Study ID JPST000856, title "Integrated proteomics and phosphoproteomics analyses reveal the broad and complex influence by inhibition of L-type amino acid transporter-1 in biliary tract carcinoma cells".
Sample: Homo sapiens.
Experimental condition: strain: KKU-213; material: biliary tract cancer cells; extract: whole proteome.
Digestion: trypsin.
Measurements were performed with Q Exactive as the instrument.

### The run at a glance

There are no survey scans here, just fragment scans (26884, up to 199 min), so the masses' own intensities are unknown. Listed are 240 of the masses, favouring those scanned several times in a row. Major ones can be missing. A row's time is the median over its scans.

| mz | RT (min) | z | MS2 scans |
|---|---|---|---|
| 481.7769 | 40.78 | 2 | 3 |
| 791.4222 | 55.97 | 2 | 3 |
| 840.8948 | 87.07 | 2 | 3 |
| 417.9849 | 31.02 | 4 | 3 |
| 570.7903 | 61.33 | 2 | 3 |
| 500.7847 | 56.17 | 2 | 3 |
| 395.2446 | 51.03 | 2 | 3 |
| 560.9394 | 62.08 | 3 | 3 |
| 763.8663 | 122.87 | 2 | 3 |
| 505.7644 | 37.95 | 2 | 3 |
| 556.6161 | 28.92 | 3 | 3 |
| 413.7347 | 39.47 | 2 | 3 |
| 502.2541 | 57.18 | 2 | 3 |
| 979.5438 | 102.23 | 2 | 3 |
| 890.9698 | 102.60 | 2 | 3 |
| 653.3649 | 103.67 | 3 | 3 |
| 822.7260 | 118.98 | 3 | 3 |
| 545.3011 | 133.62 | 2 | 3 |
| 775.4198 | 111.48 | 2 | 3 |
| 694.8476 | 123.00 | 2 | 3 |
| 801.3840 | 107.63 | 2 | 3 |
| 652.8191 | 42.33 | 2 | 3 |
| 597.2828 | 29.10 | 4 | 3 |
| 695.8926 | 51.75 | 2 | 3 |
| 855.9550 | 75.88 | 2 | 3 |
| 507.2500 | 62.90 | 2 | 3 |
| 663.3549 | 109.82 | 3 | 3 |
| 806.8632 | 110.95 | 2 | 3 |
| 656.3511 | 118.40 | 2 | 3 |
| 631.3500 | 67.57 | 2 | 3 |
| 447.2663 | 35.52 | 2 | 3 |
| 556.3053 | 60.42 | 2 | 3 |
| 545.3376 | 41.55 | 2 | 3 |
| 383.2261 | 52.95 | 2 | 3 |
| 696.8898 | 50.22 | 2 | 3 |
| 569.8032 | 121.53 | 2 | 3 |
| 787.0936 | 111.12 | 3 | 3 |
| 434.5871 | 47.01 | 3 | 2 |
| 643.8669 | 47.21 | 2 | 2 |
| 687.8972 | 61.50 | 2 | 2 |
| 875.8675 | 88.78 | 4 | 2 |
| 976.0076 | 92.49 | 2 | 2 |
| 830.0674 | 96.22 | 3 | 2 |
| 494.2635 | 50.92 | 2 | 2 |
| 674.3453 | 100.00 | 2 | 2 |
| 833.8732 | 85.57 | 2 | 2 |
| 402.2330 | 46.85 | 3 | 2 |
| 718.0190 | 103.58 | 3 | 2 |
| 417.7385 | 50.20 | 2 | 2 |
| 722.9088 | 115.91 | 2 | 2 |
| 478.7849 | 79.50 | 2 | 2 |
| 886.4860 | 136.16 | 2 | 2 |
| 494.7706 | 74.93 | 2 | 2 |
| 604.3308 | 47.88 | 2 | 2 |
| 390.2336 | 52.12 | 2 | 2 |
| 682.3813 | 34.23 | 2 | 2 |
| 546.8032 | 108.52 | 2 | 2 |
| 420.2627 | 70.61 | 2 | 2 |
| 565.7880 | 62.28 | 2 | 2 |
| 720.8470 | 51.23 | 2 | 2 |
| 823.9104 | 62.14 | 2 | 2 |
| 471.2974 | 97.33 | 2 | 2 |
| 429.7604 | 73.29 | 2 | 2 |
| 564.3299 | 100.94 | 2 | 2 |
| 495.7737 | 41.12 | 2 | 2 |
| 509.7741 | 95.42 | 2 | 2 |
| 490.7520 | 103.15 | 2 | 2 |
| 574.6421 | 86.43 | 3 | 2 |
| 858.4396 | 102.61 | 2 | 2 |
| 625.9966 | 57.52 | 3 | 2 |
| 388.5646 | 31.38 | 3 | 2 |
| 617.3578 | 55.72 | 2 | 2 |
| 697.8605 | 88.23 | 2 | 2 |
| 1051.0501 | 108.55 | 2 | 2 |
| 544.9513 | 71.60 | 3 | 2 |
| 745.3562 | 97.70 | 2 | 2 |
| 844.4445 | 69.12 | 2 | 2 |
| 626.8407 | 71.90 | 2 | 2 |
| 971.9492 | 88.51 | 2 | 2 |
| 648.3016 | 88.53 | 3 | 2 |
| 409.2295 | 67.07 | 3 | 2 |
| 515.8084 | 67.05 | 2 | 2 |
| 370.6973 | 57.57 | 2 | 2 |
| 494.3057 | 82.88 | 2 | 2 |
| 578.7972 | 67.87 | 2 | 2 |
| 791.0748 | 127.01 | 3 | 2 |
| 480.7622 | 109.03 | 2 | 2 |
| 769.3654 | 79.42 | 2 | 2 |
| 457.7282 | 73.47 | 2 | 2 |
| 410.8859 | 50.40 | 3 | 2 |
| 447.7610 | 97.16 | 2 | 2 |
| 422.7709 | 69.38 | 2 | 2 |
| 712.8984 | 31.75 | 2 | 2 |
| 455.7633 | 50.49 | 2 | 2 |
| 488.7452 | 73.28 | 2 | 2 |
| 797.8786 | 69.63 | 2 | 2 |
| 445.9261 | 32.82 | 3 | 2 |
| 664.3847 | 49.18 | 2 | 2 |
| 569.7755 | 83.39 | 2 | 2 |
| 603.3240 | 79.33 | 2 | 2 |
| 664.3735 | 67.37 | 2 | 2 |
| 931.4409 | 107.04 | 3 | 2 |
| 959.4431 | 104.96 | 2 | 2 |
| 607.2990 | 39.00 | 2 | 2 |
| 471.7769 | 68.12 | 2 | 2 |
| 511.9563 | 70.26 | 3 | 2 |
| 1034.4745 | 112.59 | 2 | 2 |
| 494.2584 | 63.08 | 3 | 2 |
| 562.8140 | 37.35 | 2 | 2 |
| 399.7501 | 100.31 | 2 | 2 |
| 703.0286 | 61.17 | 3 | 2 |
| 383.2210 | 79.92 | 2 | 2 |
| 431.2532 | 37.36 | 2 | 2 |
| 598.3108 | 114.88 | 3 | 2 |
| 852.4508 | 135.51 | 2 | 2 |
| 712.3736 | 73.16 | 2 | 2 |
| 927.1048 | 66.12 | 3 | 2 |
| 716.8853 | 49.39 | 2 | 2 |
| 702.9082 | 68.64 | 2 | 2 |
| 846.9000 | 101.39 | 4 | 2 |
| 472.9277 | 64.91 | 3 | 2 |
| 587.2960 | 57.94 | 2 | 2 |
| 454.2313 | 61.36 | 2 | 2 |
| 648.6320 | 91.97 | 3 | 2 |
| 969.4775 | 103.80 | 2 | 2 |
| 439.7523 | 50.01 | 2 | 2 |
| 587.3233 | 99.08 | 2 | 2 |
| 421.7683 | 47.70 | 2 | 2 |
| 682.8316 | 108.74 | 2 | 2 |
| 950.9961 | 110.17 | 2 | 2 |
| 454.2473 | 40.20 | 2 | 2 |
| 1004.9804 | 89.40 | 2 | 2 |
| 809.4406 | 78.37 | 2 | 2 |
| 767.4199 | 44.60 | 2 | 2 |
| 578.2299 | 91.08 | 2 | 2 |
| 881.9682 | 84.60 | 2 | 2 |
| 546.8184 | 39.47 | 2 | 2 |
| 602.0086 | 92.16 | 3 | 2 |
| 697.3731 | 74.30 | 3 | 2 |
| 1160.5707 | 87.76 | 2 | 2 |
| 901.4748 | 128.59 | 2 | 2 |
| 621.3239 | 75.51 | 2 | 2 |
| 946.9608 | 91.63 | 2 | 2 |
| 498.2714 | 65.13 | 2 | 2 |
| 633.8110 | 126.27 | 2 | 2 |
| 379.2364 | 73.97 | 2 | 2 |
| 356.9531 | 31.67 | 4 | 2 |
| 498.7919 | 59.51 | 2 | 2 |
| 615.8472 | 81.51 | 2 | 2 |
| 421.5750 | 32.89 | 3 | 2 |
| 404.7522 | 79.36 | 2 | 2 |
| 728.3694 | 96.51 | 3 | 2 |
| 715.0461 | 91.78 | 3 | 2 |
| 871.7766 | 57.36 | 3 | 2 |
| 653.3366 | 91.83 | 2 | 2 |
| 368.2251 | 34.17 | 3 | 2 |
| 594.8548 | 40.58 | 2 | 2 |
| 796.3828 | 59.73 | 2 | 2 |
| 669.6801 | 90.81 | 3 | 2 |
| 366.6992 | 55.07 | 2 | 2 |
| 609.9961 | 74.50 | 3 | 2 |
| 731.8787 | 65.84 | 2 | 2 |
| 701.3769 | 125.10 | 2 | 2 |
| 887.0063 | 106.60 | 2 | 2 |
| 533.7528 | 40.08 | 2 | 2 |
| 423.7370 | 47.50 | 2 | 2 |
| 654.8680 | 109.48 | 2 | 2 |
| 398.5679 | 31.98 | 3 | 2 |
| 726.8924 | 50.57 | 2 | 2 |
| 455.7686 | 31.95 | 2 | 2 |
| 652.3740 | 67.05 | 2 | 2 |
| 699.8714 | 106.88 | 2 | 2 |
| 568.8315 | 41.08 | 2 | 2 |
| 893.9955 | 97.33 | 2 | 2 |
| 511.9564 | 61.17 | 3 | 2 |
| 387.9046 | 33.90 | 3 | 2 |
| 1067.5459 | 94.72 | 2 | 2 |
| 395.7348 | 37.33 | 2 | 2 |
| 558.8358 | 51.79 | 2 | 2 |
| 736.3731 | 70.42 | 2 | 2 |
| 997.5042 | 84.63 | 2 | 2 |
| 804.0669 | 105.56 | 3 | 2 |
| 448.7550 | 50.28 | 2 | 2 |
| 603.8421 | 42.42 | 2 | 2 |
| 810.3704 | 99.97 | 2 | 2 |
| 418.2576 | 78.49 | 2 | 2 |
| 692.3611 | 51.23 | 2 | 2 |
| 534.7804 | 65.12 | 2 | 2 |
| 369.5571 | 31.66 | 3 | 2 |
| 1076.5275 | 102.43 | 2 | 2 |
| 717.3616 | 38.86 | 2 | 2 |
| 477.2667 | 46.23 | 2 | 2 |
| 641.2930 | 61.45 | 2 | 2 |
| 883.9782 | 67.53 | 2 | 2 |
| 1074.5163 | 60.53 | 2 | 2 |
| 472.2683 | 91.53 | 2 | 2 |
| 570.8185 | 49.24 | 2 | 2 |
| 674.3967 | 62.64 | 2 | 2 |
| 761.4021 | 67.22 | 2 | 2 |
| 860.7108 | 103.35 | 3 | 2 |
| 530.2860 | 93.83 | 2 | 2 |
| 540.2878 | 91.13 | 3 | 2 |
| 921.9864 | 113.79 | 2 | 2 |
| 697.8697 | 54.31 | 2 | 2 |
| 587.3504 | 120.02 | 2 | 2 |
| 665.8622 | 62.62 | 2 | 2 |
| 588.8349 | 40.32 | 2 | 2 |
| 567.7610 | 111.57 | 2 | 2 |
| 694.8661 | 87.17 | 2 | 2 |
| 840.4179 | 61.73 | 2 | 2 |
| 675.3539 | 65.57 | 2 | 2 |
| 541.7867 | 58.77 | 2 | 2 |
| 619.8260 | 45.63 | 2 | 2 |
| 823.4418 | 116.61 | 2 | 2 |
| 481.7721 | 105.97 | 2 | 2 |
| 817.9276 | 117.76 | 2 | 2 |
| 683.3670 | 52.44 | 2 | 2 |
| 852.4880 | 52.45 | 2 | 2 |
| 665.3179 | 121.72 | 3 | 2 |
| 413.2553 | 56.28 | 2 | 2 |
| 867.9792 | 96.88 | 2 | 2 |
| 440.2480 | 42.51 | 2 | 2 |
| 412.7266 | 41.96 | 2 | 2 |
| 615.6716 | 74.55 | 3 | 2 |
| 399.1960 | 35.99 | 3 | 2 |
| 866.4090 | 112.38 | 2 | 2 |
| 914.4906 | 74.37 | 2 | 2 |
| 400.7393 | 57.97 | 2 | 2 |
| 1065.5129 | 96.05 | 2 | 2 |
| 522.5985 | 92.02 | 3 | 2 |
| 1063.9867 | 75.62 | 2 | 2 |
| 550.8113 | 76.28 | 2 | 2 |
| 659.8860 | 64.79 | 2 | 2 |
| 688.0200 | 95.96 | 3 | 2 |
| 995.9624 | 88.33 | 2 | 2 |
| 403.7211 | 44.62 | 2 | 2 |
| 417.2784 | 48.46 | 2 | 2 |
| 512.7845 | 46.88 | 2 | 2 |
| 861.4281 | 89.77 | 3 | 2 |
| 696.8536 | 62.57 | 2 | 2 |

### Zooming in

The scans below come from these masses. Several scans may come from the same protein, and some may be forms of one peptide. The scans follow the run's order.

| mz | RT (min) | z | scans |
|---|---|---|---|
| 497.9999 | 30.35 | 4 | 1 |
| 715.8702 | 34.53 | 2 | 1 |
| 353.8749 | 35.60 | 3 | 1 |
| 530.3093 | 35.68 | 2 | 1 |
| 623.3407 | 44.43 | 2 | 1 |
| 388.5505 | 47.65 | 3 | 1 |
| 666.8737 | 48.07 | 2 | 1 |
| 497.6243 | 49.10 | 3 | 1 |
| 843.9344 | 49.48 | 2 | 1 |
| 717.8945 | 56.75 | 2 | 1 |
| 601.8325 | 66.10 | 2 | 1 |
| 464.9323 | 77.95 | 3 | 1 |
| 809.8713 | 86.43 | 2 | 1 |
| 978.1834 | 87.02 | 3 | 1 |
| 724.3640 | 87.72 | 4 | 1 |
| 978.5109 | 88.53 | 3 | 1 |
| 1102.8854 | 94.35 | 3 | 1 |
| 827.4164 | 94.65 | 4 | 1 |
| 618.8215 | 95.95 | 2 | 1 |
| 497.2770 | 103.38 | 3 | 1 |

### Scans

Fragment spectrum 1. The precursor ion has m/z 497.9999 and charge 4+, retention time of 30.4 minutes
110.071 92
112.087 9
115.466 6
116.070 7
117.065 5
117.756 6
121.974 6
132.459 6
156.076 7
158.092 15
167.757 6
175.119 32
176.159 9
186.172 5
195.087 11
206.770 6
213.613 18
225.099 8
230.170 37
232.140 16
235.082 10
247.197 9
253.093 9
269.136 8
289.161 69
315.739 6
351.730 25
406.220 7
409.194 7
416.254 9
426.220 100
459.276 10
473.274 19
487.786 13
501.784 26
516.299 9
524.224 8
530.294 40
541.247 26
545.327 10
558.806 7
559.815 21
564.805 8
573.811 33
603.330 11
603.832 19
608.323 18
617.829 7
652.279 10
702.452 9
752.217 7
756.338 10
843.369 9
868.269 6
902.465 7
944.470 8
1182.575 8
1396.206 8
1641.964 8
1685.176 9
Peak assignments: [(175.119, "y1+ +R"), (232.140, "y2+ +G"), (289.161, "y3+ +G"), (426.220, "y4+ +H"), (213.613, "y4++"), (541.247, "y5+ +D"), (756.338, "y7+ +SQ"), (843.369, "y8+ +S"), (702.452, "b2+ +[TMT6plex]-K[TMT6plex]D"), (351.730, "b2++"), (416.254, "b3++ +E"), (473.274, "b5++ +GG"), (501.784, "b6++ +G"), (530.294, "b7++ +G"), (573.811, "b8++ +S"), (158.092, "y1-NH3+"), (409.194, "y4-NH3+"), (524.224, "y5-NH3+"), (652.279, "y6-NH3+"), (564.805, "b8-H2O++"), (608.323, "b9-H2O++"), (195.087, "int. HG"), (225.099, "int. DH-CO"), (253.093, "int. DH"), (110.071, "immonium H"), (112.087, "immonium R-NH3"), (230.170, "cleaved tag")]
Best match: [TMT6plex]-K[TMT6plex]DEGGGGSSSQDHGGR (very strong)
Source protein: G patch domain-containing protein 8 (GPATCH8, Q9UKJ3)

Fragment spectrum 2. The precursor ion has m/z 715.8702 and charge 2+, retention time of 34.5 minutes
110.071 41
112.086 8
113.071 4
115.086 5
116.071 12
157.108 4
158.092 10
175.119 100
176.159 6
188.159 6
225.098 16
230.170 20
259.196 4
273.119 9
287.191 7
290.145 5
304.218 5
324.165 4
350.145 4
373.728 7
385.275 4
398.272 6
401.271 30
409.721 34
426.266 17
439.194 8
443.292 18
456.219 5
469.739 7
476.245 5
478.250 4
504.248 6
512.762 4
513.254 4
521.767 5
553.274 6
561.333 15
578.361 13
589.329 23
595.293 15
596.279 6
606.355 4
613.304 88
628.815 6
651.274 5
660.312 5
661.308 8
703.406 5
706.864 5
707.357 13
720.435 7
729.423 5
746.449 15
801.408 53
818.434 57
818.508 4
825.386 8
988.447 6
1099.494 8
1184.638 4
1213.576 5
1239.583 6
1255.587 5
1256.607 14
Peak assignments: [(175.119, "y1+ +R"), (290.145, "y2+ +D"), (476.245, "y4+ +SV"), (613.304, "y5+ +H"), (825.386, "y7+ +PD"), (988.447, "y8+ +Y"), (287.191, "b1+ +[TMT6plex]-G"), (443.292, "b2+ +R"), (606.355, "b3+ +Y"), (703.406, "b4+ +P"), (818.434, "b5+ +D"), (409.721, "b5++"), (478.250, "b6++ +H"), (521.767, "b7++ +S"), (628.815, "b9++ +VD"), (157.108, "y1-H2O+"), (158.092, "y1-NH3+"), (273.119, "y2-NH3+"), (595.293, "y5-H2O+"), (596.279, "y5-NH3+"), (426.266, "b2-NH3+"), (589.329, "b3-NH3+"), (801.408, "b5-NH3+"), (469.739, "b6-NH3++"), (512.762, "b7-H2O++"), (513.254, "b7-NH3++"), (1239.583, "b9-NH3+"), (259.196, "a1+"), (578.361, "a3+"), (706.864, "p-H2O++"), (707.357, "p-NH3++"), (225.098, "int. HS"), (324.165, "int. HSV"), (350.145, "int. PDH"), (439.194, "int. DHSV"), (651.274, "int. PDHSVD"), (110.071, "immonium H"), (112.086, "immonium R-NH3"), (230.170, "cleaved tag")]
Best match: [TMT6plex]-GRYPDHSVDR (very strong)
Source protein: Scaffold attachment factor B1 (SAFB, Q15424)

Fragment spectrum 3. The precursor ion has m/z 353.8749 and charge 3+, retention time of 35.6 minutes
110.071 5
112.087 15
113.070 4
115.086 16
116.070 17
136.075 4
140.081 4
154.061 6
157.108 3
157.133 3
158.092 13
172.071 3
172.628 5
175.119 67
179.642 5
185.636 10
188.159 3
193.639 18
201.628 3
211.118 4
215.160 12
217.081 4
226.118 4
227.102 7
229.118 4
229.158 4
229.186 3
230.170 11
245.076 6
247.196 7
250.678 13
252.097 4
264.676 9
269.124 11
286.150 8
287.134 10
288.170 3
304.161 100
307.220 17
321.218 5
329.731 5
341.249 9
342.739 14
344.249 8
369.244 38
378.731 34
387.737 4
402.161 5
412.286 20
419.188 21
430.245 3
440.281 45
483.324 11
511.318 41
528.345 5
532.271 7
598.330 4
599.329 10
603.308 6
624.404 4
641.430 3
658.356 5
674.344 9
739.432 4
Peak assignments: [(175.119, "y1+ +R"), (304.161, "y2+ +E"), (419.188, "y3+ +D"), (532.271, "y4+ +L"), (603.308, "y5+ +A"), (674.344, "y6+ +A"), (193.639, "b1++ +[TMT6plex]-R"), (229.158, "b2++ +A"), (528.345, "b3+ +A"), (264.676, "b3++"), (641.430, "b4+ +L"), (321.218, "b4++"), (378.731, "b5++ +D"), (157.108, "y1-H2O+"), (158.092, "y1-NH3+"), (286.150, "y2-H2O+"), (287.134, "y2-NH3+"), (402.161, "y3-NH3+"), (440.281, "b2-NH3+"), (511.318, "b3-NH3+"), (624.404, "b4-NH3+"), (739.432, "b5-NH3+"), (217.081, "int. DE-CO"), (229.118, "int. LD"), (245.076, "int. DE"), (112.087, "immonium R-NH3"), (230.170, "cleaved tag")]
Best match: [TMT6plex]-RAALDER (very strong)
Source protein: Scaffold attachment factor B1 (SAFB, Q15424)

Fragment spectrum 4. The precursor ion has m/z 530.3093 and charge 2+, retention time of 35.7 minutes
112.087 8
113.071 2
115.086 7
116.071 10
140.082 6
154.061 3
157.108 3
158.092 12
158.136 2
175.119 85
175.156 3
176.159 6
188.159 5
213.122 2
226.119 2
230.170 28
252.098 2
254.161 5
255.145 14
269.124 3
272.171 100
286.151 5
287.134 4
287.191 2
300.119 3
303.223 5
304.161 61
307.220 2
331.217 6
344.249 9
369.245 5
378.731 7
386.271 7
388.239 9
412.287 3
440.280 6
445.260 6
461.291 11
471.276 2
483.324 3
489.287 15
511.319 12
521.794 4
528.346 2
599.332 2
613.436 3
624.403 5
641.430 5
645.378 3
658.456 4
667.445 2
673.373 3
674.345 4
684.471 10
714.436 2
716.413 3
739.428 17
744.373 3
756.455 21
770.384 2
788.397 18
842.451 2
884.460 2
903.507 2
Same neutral mass as scan 3, at another charge and at about the same time. Recurring here: that scan's b3+, b4+, b5++, y1+, y2+ and y6+.
Peak assignments: [(175.119, "y1+ +R"), (304.161, "y2+ +E"), (674.345, "y6+"), (386.271, "b1+ +[TMT6plex]-R"), (528.346, "b3+ +AA"), (641.430, "b4+ +L"), (756.455, "b5+ +D"), (378.731, "b5++"), (157.108, "y1-H2O+"), (158.092, "y1-NH3+"), (286.151, "y2-H2O+"), (287.134, "y2-NH3+"), (440.280, "b2-NH3+"), (511.319, "b3-NH3+"), (624.403, "b4-NH3+"), (739.428, "b5-NH3+"), (613.436, "a4+"), (521.794, "p-NH3++"), (112.087, "immonium R-NH3"), (230.170, "cleaved tag")]
Best match: [TMT6plex]-RAALDER (very strong)
Source protein: Scaffold attachment factor B1 (SAFB, Q15424)

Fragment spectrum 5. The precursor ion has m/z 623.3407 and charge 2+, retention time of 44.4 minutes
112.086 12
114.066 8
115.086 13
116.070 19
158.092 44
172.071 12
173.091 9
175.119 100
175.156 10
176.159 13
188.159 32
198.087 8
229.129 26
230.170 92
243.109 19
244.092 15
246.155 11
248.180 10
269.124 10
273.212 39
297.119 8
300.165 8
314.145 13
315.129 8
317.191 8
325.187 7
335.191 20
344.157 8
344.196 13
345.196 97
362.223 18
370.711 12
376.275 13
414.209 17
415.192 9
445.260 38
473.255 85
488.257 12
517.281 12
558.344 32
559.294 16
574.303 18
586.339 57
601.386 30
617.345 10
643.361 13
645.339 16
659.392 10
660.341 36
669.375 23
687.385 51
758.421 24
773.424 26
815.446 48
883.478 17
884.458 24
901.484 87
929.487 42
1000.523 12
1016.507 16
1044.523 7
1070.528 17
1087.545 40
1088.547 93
Peak assignments: [(175.119, "y1+ +R"), (246.155, "y2+ +A"), (317.191, "y3+ +A"), (488.257, "y5+ +GN"), (559.294, "y6+ +A"), (660.341, "y7+ +T"), (773.424, "y8+ +I"), (901.484, "y9+ +Q"), (345.196, "b1+ +[TMT6plex]-D"), (473.255, "b2+ +Q"), (586.339, "b3+ +I"), (687.385, "b4+ +T"), (758.421, "b5+ +A"), (815.446, "b6+ +G"), (929.487, "b7+ +N"), (1000.523, "b8+ +A"), (158.092, "y1-NH3+"), (229.129, "y2-NH3+"), (300.165, "y3-NH3+"), (414.209, "y4-NH3+"), (883.478, "y9-H2O+"), (884.458, "y9-NH3+"), (669.375, "b4-H2O+"), (445.260, "a2+"), (558.344, "a3+"), (659.392, "a4+"), (172.071, "int. GN"), (173.091, "int. TA"), (243.109, "int. AGN"), (314.145, "int. AGNA"), (344.157, "int. TAGN"), (112.086, "immonium R-NH3"), (230.170, "cleaved tag")]
Best match: [TMT6plex]-DQITAGNAAR (very strong)
Source protein: Bifunctional phosphoribosylaminoimidazole carboxylase/phosphoribosylaminoimidazole succinocarboxamide synthetase (PAICS, P22234)

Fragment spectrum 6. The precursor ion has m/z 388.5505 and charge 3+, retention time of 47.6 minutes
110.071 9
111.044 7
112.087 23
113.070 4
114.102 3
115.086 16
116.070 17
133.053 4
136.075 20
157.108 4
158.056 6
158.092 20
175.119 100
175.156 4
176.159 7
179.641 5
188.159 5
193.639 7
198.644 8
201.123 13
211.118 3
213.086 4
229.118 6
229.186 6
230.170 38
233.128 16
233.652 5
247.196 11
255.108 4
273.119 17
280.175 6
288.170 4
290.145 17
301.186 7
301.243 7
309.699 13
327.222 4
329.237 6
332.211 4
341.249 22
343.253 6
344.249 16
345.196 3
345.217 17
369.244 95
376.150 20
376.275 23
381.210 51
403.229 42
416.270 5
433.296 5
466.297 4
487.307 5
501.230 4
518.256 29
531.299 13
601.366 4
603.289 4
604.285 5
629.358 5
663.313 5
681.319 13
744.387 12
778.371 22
Peak assignments: [(175.119, "y1+ +R"), (290.145, "y2+ +D"), (403.229, "y3+ +L"), (518.256, "y4+ +D"), (681.319, "y5+ +Y"), (778.371, "y6+ +P"), (193.639, "b1++ +[TMT6plex]-R"), (381.210, "b4++ +PYD"), (157.108, "y1-H2O+"), (158.092, "y1-NH3+"), (273.119, "y2-NH3+"), (501.230, "y4-NH3+"), (663.313, "y5-H2O+"), (466.297, "b2-NH3+"), (233.652, "b2-NH3++"), (629.358, "b3-NH3+"), (744.387, "b4-NH3+"), (201.123, "int. DL-CO"), (229.118, "int. DL"), (376.150, "int. PYD"), (112.087, "immonium R-NH3"), (136.075, "immonium Y"), (230.170, "cleaved tag")]
Best match: [TMT6plex]-RPYDLDR (very strong)
Source protein: Scaffold attachment factor B1 (SAFB, Q15424) (or a close relative)

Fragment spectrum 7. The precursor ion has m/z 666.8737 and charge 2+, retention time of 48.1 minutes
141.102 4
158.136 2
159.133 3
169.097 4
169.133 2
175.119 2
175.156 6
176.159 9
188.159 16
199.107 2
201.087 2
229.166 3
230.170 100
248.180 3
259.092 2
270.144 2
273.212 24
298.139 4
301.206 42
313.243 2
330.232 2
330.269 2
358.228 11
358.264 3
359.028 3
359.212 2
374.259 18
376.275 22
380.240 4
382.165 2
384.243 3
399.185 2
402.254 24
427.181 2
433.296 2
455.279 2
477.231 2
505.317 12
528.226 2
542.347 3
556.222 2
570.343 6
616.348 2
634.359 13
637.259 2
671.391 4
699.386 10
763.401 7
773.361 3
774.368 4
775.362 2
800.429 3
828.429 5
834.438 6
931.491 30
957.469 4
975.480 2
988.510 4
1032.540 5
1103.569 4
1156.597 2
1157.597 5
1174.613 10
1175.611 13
Peak assignments: [(376.275, "y1+ +K[TMT6plex]"), (505.317, "y2+ +E"), (634.359, "y3+ +E"), (763.401, "y4+ +E"), (834.438, "y5+ +A"), (931.491, "y6+ +P"), (1032.540, "y7+ +T"), (301.206, "b1+ +[TMT6plex]-A"), (402.254, "b2+ +T"), (570.343, "b4+ +PA"), (699.386, "b5+ +E"), (828.429, "b6+ +E"), (957.469, "b7+ +E"), (358.264, "y1-H2O+"), (616.348, "y3-H2O+"), (384.243, "b2-H2O+"), (273.212, "a1+"), (374.259, "a2+"), (542.347, "a4+"), (671.391, "a5+"), (800.429, "a6+"), (141.102, "int. PA-CO"), (169.097, "int. PA"), (199.107, "int. TP"), (201.087, "int. AE"), (259.092, "int. EE"), (270.144, "int. TPA"), (298.139, "int. PAE"), (399.185, "int. TPAE"), (427.181, "int. PAEE"), (556.222, "int. PAEEE"), (230.170, "cleaved tag")]
Best match: [TMT6plex]-ATPAEEEK[TMT6plex] (very strong)
Source protein: Periodic tryptophan protein 2 homolog (PWP2, Q15269)

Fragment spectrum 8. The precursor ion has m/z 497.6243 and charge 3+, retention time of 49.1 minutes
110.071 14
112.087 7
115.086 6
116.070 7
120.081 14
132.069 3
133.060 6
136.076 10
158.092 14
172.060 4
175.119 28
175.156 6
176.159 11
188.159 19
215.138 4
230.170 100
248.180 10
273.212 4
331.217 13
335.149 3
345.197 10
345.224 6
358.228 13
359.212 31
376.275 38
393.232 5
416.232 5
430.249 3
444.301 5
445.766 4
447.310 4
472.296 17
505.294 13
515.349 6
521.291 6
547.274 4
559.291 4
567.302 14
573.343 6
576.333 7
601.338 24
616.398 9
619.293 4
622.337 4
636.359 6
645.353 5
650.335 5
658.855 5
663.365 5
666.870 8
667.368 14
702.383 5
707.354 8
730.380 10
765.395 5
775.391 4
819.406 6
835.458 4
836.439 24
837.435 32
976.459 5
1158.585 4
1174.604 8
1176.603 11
Peak assignments: [(376.275, "y1+ +K[TMT6plex]"), (445.766, "y5++"), (359.212, "b1+ +[TMT6plex]-E"), (472.296, "b2+ +L"), (601.338, "b3+ +E"), (730.380, "b4+ +E"), (515.349, "y2-NH3+"), (616.398, "y3-NH3+"), (331.217, "a1+"), (444.301, "a2+"), (573.343, "a3+"), (702.383, "a4+"), (112.087, "immonium R-NH3"), (230.170, "cleaved tag")]
Best match: [TMT6plex]-ELEEQTRK[TMT6plex] (moderate)
Source protein: Radixin (RDX, P35241), if the peptide is right

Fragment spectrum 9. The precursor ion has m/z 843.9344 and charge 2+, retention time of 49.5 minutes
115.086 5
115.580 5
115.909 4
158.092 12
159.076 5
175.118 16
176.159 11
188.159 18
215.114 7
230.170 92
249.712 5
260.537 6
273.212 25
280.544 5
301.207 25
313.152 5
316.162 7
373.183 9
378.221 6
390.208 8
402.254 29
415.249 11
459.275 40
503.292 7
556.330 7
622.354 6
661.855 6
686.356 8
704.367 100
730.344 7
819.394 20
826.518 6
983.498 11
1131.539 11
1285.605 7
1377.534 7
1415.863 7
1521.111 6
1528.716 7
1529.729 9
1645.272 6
Peak assignments: [(175.118, "y1+ +R"), (390.208, "y4+ +GTG"), (503.292, "y5+ +I"), (704.367, "y7+ +SN"), (819.394, "y8+ +N[Deamidated]"), (1131.539, "y11+ +PSQ"), (1285.605, "y13+ +GP"), (301.207, "b1+ +[TMT6plex]-A"), (402.254, "b2+ +T"), (459.275, "b3+ +G"), (556.330, "b4+ +P"), (983.498, "b8+"), (158.092, "y1-NH3+"), (215.114, "y2-NH3+"), (316.162, "y3-NH3+"), (373.183, "y4-NH3+"), (686.356, "y7-H2O+"), (273.212, "a1+"), (159.076, "int. TG"), (313.152, "int. PSQ"), (230.170, "cleaved tag")]
Best match: [TMT6plex]-ATGPPSQN[Deamidated]SNIGTGR (very strong)
Source protein: G patch domain-containing protein 8 (GPATCH8, Q9UKJ3)

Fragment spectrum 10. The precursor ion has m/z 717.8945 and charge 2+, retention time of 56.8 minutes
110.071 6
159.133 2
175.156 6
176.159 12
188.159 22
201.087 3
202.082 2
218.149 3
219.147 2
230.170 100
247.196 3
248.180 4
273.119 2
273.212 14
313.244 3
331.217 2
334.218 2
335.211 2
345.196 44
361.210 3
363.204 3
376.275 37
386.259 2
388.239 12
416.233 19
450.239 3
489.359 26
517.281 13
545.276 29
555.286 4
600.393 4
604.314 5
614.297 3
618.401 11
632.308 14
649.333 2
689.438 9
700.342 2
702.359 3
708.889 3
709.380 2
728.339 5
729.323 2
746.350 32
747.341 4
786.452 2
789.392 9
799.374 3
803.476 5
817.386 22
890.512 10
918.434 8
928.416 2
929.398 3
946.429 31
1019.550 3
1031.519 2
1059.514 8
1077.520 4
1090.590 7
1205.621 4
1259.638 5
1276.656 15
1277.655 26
Peak assignments: none
Best match: none found

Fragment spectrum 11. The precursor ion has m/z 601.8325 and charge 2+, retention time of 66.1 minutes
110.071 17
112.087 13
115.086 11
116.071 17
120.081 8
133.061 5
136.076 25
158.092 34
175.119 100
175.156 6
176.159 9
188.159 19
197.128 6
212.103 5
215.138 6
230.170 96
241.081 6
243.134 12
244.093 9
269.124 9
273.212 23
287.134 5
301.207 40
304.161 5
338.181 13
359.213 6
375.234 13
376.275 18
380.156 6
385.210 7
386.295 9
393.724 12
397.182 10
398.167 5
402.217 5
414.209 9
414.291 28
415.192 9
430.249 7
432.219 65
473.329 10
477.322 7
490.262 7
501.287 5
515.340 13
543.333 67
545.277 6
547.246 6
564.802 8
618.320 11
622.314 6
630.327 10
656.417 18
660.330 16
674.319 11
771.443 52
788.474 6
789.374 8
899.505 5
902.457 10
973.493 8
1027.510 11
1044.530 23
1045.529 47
Peak assignments: [(175.119, "y1+ +R"), (304.161, "y2+ +E"), (432.219, "y3+ +Q"), (547.246, "y4+ +D"), (660.330, "y5+ +L"), (789.374, "y6+ +E"), (902.457, "y7+ +L"), (301.207, "b1+ +[TMT6plex]-A"), (414.291, "b2+ +L"), (543.333, "b3+ +E"), (656.417, "b4+ +L"), (771.443, "b5+ +D"), (899.505, "b6+ +Q"), (158.092, "y1-NH3+"), (287.134, "y2-NH3+"), (414.209, "y3-H2O+"), (415.192, "y3-NH3+"), (273.212, "a1+"), (386.295, "a2+"), (515.340, "a3+"), (215.138, "int. LE-CO"), (243.134, "int. LE"), (244.093, "int. DQ"), (112.087, "immonium R-NH3"), (230.170, "cleaved tag")]
Best match: [TMT6plex]-ALELDQER (very strong)
Source protein: Radixin (RDX, P35241)

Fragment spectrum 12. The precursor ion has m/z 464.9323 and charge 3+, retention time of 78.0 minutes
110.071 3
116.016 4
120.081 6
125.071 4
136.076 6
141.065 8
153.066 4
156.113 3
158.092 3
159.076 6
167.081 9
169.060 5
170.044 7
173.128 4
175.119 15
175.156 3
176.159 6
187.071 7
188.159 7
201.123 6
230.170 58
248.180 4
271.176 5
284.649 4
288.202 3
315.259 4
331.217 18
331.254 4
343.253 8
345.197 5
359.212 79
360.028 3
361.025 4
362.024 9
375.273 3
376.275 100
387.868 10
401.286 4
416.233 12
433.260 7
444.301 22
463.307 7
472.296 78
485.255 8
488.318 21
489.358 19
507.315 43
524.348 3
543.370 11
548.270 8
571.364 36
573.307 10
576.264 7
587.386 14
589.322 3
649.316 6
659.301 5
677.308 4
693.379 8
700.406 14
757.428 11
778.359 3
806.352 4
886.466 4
Peak assignments: [(376.275, "y1+ +K[TMT6plex]"), (507.315, "y2+ +M"), (693.379, "y4+ +GE"), (359.212, "b1+ +[TMT6plex]-E"), (472.296, "b2+ +L"), (571.364, "b3+ +V"), (700.406, "b4+ +E"), (757.428, "b5+ +G"), (886.466, "b6+ +E"), (331.217, "a1+"), (444.301, "a2+"), (543.370, "a3+"), (159.076, "int. EG-CO"), (169.060, "int. EG-H2O"), (187.071, "int. EG"), (230.170, "cleaved tag")]
Best match: [TMT6plex]-ELVEGEMK[TMT6plex] (very strong)
Source protein: Scaffold attachment factor B1 (SAFB, Q15424)

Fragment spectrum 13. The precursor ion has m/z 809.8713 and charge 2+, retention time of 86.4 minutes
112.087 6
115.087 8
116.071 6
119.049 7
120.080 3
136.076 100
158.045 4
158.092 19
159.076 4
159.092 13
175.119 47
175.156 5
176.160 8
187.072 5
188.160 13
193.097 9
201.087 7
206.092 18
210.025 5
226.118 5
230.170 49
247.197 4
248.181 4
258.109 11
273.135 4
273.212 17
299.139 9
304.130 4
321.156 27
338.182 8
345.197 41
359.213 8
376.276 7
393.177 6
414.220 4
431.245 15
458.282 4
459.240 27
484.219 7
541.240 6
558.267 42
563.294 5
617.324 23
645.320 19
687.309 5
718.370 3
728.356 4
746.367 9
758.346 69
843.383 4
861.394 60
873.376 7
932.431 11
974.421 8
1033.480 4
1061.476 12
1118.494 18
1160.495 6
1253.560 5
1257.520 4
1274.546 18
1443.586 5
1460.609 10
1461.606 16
Peak assignments: [(175.119, "y1+ +R"), (338.182, "y2+ +Y"), (558.267, "y4+ +GY"), (687.309, "y5+ +E"), (758.346, "y6+ +A"), (873.376, "y7+ +D"), (974.421, "y8+ +T"), (1160.495, "y9+ +W"), (1274.546, "y10+ +N"), (345.197, "b1+ +[TMT6plex]-D"), (459.240, "b2+ +N"), (645.320, "b3+ +W"), (746.367, "b4+ +T"), (861.394, "b5+ +D"), (932.431, "b6+ +A"), (1061.476, "b7+ +E"), (1118.494, "b8+ +G"), (158.092, "y1-NH3+"), (321.156, "y2-NH3+"), (484.219, "y3-NH3+"), (541.240, "y4-NH3+"), (1257.520, "y10-NH3+"), (728.356, "b4-H2O+"), (843.383, "b5-H2O+"), (431.245, "a2+"), (617.324, "a3+"), (718.370, "a4+"), (1033.480, "a7+"), (159.076, "int. DA-CO"), (187.072, "int. DA"), (201.087, "int. AE"), (258.109, "int. AEG"), (112.087, "immonium R-NH3"), (136.076, "immonium Y"), (159.092, "immonium W"), (230.170, "cleaved tag")]
Best match: [TMT6plex]-DNWTDAEGYYR (very strong)
Source protein: Serine/threonine-protein kinase PRP4 homolog (PRP4K, Q13523)

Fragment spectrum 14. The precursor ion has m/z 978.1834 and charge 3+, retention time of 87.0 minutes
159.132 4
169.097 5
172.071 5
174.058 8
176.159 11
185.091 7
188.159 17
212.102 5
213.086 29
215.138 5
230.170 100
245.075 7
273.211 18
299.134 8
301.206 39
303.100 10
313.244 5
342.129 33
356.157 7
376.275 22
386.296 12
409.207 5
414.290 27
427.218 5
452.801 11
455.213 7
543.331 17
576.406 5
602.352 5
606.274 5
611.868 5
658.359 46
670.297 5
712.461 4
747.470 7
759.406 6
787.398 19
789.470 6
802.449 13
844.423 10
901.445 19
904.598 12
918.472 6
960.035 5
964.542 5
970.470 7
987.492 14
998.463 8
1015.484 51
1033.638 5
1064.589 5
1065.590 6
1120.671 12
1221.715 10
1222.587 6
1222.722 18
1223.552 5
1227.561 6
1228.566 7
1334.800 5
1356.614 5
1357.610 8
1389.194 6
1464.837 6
Peak assignments: [(376.275, "y1+ +K[TMT6plex]"), (904.598, "y4+ +GNK[TMT6plex]"), (452.801, "y4++"), (1033.638, "y5+ +E"), (1120.671, "y6+ +S"), (1221.715, "y7+ +T"), (1334.800, "y8+ +I"), (301.206, "b1+ +[TMT6plex]-A"), (414.290, "b2+ +I"), (543.331, "b3+ +E"), (658.359, "b4+ +D"), (787.398, "b5+ +E"), (844.423, "b6+ +G"), (901.445, "b7+ +G"), (1015.484, "b8+ +N"), (1227.561, "b10+ +PD"), (1356.614, "b11+ +E"), (602.352, "y7-H2O++"), (998.463, "b8-NH3+"), (273.211, "a1+"), (386.296, "a2+"), (759.406, "a5+"), (987.492, "a8+"), (172.071, "int. GN"), (185.091, "int. PD-CO"), (212.102, "int. NP"), (213.086, "int. PD"), (215.138, "int. IT"), (245.075, "int. ED"), (342.129, "int. PDE"), (455.213, "int. PDEI"), (230.170, "cleaved tag"), (1228.566, "b10+ isotope"), (1357.610, "b11+ isotope")]
Best match: [TMT6plex]-AIEDEGGNPDEIEITSEGNK[TMT6plex]K[TMT6plex] (very strong)
Source protein: Scaffold attachment factor B1 (SAFB, Q15424)

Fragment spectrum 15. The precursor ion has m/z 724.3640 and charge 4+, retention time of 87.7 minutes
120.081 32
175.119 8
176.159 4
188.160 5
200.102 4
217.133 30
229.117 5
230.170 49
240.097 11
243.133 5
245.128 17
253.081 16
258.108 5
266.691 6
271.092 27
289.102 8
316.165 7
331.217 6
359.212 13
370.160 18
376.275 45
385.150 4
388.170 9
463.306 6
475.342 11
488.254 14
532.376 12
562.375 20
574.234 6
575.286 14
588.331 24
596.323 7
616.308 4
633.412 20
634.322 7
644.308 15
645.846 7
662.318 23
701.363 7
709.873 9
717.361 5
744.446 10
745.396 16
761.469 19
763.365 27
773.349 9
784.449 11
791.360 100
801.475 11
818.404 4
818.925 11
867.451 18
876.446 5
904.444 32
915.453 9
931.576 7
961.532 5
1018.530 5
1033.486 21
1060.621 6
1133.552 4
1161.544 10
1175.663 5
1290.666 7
Peak assignments: [(376.275, "y1+ +K[TMT6plex]"), (532.376, "y2+ +R"), (266.691, "y2++"), (801.475, "y5+ +GPD"), (1175.663, "y9+"), (588.331, "y9++"), (645.846, "y10++ +D"), (709.873, "y11++ +Q"), (745.396, "y12++ +A"), (818.925, "y13++ +F"), (867.451, "y14++ +P"), (359.212, "b1+ +[TMT6plex]-E"), (488.254, "b2+ +E"), (575.286, "b3+ +S"), (662.318, "b4+ +S"), (791.360, "b5+ +E"), (904.444, "b6+ +L"), (1033.486, "b7+ +E"), (1161.544, "b8+ +Q"), (784.449, "y5-NH3+"), (701.363, "y11-NH3++"), (644.308, "b4-H2O+"), (773.349, "b5-H2O+"), (331.217, "a1+"), (634.322, "a4+"), (763.365, "a5+"), (876.446, "a6+"), (1133.552, "a8+"), (200.102, "int. AQ"), (217.133, "int. PF-CO"), (240.097, "int. EQ-H2O"), (243.133, "int. EL"), (245.128, "int. PF"), (258.108, "int. EQ"), (316.165, "int. PFA"), (120.081, "immonium F"), (230.170, "cleaved tag")]
Best match: [TMT6plex]-EESSELEQPFAQDTSSVGPDRK[TMT6plex] (very strong)
Source protein: Scaffold attachment factor B1 (SAFB, Q15424) (or a close relative)

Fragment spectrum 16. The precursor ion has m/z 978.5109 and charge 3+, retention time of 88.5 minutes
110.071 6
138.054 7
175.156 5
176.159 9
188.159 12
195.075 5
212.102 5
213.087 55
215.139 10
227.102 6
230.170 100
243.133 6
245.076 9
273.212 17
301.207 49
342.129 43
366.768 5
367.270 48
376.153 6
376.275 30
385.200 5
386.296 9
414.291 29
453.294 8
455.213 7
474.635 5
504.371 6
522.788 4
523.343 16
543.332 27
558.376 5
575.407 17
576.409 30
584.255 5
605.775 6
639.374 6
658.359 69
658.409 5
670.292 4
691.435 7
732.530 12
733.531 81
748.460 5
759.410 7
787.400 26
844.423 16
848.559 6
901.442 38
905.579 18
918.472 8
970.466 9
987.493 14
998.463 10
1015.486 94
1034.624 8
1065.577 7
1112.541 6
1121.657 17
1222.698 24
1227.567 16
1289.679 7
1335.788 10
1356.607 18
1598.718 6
Against scan 14, this peptide measures about 0.98 Da heavier. Recurring here: scan 14's b4+, b5+, b6+, b7+, b8+, b10+, b11+ and y1+. Moved by the same mass, divided by the ion's charge: that scan's y4+ to 905.579, y4++ to 453.294, y5+ to 1034.624, y6+ to 1121.657, y7+ to 1222.698.
Peak assignments: [(376.275, "y1+ +K[TMT6plex]"), (733.531, "y2+ +K[TMT6plex]"), (367.270, "y2++"), (848.559, "y3+ +N[Deamidated]"), (905.579, "y4+ +G"), (453.294, "y4++"), (1034.624, "y5+ +E"), (1121.657, "y6+ +S"), (1222.698, "y7+ +T"), (1335.788, "y8+ +I"), (301.207, "b1+ +[TMT6plex]-A"), (414.291, "b2+ +I"), (543.332, "b3+ +E"), (658.359, "b4+ +D"), (787.400, "b5+ +E"), (844.423, "b6+ +G"), (901.442, "b7+ +G"), (1015.486, "b8+ +N"), (1112.541, "b9+ +P"), (1227.567, "b10+ +D"), (1356.607, "b11+ +E"), (998.463, "b8-NH3+"), (273.212, "a1+"), (386.296, "a2+"), (759.410, "a5+"), (987.493, "a8+"), (212.102, "int. NP"), (213.087, "int. PD"), (215.139, "int. IT"), (243.133, "int. IE"), (245.076, "int. ED"), (342.129, "int. PDE"), (455.213, "int. PDEI"), (584.255, "int. PDEIE"), (230.170, "cleaved tag")]
Best match: [TMT6plex]-AIEDEGGNPDEIEITSEGN[Deamidated]K[TMT6plex]K[TMT6plex] (very strong)
Source protein: Scaffold attachment factor B1 (SAFB, Q15424)

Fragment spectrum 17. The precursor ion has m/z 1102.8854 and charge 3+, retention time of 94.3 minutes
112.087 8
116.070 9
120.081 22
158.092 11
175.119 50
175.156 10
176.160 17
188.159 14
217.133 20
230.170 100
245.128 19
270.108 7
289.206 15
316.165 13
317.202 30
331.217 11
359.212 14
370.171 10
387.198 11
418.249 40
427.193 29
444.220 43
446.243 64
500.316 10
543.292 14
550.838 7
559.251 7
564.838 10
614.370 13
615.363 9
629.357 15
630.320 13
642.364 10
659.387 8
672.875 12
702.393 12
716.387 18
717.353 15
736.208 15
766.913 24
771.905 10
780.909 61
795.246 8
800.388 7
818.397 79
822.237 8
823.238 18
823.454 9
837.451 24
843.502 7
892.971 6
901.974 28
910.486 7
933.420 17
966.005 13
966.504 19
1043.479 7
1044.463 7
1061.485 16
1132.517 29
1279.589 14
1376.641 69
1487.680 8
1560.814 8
Peak assignments: [(175.119, "y1+ +R"), (387.198, "y3+ +PD"), (444.220, "y4+ +G"), (630.320, "y6+ +SV"), (717.353, "y7+ +S"), (818.397, "y8+ +T"), (933.420, "y9+ +D"), (1061.485, "y10+ +Q"), (1132.517, "y11+ +A"), (1279.589, "y12+ +F"), (1376.641, "y13+ +P"), (317.202, "b1+ +[TMT6plex]-S"), (446.243, "b2+ +E"), (543.292, "b3+ +P"), (642.364, "b4+ +V"), (500.316, "b5++ +K[TMT6plex]"), (564.838, "b6++ +E"), (629.357, "b7++ +E"), (672.875, "b8++ +S"), (716.387, "b9++ +S"), (1560.814, "b10+ +E"), (780.909, "b10++"), (837.451, "b11++ +L"), (901.974, "b12++ +E"), (966.005, "b13++ +Q"), (158.092, "y1-NH3+"), (370.171, "y3-NH3+"), (427.193, "y4-NH3+"), (800.388, "y8-H2O+"), (1043.479, "y10-H2O+"), (1044.463, "y10-NH3+"), (1487.680, "y14-NH3+"), (771.905, "b10-H2O++"), (892.971, "b12-H2O++"), (289.206, "a1+"), (418.249, "a2+"), (614.370, "a4+"), (217.133, "int. PF-CO"), (245.128, "int. PF"), (270.108, "int. GPD"), (316.165, "int. PFA"), (559.251, "int. PFAQD"), (112.087, "immonium R-NH3"), (120.081, "immonium F"), (230.170, "cleaved tag"), (966.504, "b13++ isotope")]
Best match: [TMT6plex]-SEPVK[TMT6plex]EESSELEQPFAQDTSSVGPDR (very strong)
Source protein: Scaffold attachment factor B1 (SAFB, Q15424) (or a close relative)

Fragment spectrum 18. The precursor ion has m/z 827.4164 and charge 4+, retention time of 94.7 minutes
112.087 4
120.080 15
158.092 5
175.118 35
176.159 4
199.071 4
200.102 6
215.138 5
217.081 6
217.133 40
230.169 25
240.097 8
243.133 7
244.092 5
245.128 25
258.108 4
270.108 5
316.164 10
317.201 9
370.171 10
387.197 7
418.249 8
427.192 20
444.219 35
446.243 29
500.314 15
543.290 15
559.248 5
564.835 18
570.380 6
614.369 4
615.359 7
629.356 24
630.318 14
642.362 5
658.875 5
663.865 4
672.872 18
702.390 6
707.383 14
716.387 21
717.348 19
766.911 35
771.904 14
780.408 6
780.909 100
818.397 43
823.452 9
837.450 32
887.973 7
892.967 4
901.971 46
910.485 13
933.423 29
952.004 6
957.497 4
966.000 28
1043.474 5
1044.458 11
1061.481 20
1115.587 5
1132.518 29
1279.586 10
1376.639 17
Same neutral mass as scan 17, at another charge and at about the same time. Shared peaks include that scan's y6+, y7+, y8+, y9+, y10+, y11+, y12+ and y13+.
Peak assignments: [(175.118, "y1+ +R"), (387.197, "y3+ +PD"), (444.219, "y4+ +G"), (630.318, "y6+ +SV"), (717.348, "y7+ +S"), (818.397, "y8+ +T"), (933.423, "y9+ +D"), (1061.481, "y10+ +Q"), (1132.518, "y11+ +A"), (1279.586, "y12+ +F"), (1376.639, "y13+ +P"), (317.201, "b1+ +[TMT6plex]-S"), (446.243, "b2+ +E"), (543.290, "b3+ +P"), (642.362, "b4+ +V"), (500.314, "b5++ +K[TMT6plex]"), (564.835, "b6++ +E"), (629.356, "b7++ +E"), (672.872, "b8++ +S"), (716.387, "b9++ +S"), (780.909, "b10++ +E"), (837.450, "b11++ +L"), (901.971, "b12++ +E"), (966.000, "b13++ +Q"), (158.092, "y1-NH3+"), (370.171, "y3-NH3+"), (427.192, "y4-NH3+"), (1043.474, "y10-H2O+"), (1044.458, "y10-NH3+"), (663.865, "b8-H2O++"), (707.383, "b9-H2O++"), (771.904, "b10-H2O++"), (892.967, "b12-H2O++"), (418.249, "a2+"), (614.369, "a4+"), (199.071, "int. ES-H2O"), (200.102, "int. AQ"), (215.138, "int. EL-CO"), (217.081, "int. ES"), (217.133, "int. PF-CO"), (240.097, "int. EQ-H2O"), (243.133, "int. EL"), (244.092, "int. QD"), (245.128, "int. PF"), (258.108, "int. EQ"), (270.108, "int. GPD"), (316.164, "int. PFA"), (559.248, "int. PFAQD"), (112.087, "immonium R-NH3"), (120.080, "immonium F"), (230.169, "cleaved tag")]
Best match: [TMT6plex]-SEPVK[TMT6plex]EESSELEQPFAQDTSSVGPDR (very strong)
Source protein: Scaffold attachment factor B1 (SAFB, Q15424) (or a close relative)

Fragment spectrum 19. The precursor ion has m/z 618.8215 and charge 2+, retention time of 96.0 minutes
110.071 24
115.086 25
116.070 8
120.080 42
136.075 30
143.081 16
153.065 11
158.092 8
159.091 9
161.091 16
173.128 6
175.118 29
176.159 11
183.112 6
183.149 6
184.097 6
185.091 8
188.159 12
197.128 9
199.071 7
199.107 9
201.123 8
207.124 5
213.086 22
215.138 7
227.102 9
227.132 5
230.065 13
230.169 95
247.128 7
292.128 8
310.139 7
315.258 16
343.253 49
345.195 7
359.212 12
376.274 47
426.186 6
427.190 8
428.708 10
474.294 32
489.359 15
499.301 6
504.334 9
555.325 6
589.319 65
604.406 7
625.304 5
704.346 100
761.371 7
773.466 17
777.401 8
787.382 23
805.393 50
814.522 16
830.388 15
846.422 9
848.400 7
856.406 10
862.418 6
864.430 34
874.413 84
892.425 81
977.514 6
Peak assignments: [(161.091, "y2+ +AA"), (343.253, "b1+ +[TMT6plex]-L"), (474.294, "b2+ +M"), (589.319, "b3+ +D"), (704.346, "b4+ +D"), (805.393, "b5+ +T"), (892.425, "b6+ +S"), (143.081, "y2-H2O+"), (787.382, "b5-H2O+"), (874.413, "b6-H2O+"), (315.258, "a1+"), (777.401, "a5+"), (864.430, "a6+"), (173.128, "int. SI-CO"), (183.112, "int. SI-H2O"), (201.123, "int. SI"), (230.169, "cleaved tag")]
Best match: [TMT6plex]-LMDDTSIAAA (strong)
Source protein: Trafficking protein particle complex subunit 11 (TRAPPC11, Q7Z392)

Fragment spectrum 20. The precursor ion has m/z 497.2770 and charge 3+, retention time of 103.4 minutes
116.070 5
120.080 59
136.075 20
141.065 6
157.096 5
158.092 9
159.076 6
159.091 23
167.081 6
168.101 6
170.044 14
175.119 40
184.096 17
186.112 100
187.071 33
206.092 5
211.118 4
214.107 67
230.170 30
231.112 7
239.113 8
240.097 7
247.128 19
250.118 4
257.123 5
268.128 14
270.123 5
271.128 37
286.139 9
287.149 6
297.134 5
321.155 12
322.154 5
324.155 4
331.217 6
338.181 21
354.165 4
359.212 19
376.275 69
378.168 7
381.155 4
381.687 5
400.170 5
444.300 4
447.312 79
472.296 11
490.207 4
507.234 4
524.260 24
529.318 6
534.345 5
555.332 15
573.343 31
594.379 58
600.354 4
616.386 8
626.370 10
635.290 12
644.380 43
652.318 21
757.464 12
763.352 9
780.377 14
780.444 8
Peak assignments: none
Best match: unassigned

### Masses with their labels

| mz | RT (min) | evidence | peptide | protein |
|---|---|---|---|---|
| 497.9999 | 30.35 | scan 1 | [TMT6plex]-K[TMT6plex]DEGGGGSSSQDHGGR | GPATCH8 |
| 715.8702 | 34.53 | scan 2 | [TMT6plex]-GRYPDHSVDR | SAFB |
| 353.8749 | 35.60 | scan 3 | [TMT6plex]-RAALDER | SAFB |
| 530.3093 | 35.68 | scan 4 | [TMT6plex]-RAALDER | SAFB |
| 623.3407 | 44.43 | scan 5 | [TMT6plex]-DQITAGNAAR | PAICS |
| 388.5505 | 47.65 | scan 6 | [TMT6plex]-RPYDLDR | SAFB (or a close relative) |
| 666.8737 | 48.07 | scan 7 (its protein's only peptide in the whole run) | [TMT6plex]-ATPAEEEK[TMT6plex] | PWP2 (rests on one peptide) |
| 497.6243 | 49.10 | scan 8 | [TMT6plex]-ELEEQTRK[TMT6plex] (uncertain) | RDX, if the peptide is right |
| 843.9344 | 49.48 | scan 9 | [TMT6plex]-ATGPPSQN[Deamidated]SNIGTGR | GPATCH8 |
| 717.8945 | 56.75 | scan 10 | unassigned | - |
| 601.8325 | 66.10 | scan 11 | [TMT6plex]-ALELDQER | RDX |
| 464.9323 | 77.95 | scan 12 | [TMT6plex]-ELVEGEMK[TMT6plex] | SAFB |
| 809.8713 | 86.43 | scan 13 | [TMT6plex]-DNWTDAEGYYR | PRP4K |
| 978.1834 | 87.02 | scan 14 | [TMT6plex]-AIEDEGGNPDEIEITSEGNK[TMT6plex]K[TMT6plex] | SAFB |
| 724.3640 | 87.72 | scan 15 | [TMT6plex]-EESSELEQPFAQDTSSVGPDRK[TMT6plex] | SAFB (or a close relative) |
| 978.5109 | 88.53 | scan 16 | [TMT6plex]-AIEDEGGNPDEIEITSEGN[Deamidated]K[TMT6plex]K[TMT6plex] | SAFB |
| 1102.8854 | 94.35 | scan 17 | [TMT6plex]-SEPVK[TMT6plex]EESSELEQPFAQDTSSVGPDR | SAFB (or a close relative) |
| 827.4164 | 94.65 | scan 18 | [TMT6plex]-SEPVK[TMT6plex]EESSELEQPFAQDTSSVGPDR | SAFB (or a close relative) |
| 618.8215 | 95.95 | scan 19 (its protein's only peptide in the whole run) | [TMT6plex]-LMDDTSIAAA | TRAPPC11 (rests on one peptide) |
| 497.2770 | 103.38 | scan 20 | unassigned | - |

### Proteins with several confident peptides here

- Scans 1 and 9: 2 peptides of G patch domain-containing protein 8 (GPATCH8, Q9UKJ3). These scans cover residues 769-784 and 1060-1074 of its 1502 residues.
- Scans 2, 3, 4, 6, 12, 14, 15, 16, 17 and 18: 7 peptides of Scaffold attachment factor B1 (SAFB, Q15424). These scans cover residues 64-84, 165-172, 227-253, 712-718, 729-735 and 755-764 of its 915 residues. 3 of the peptides could also come from a close relative.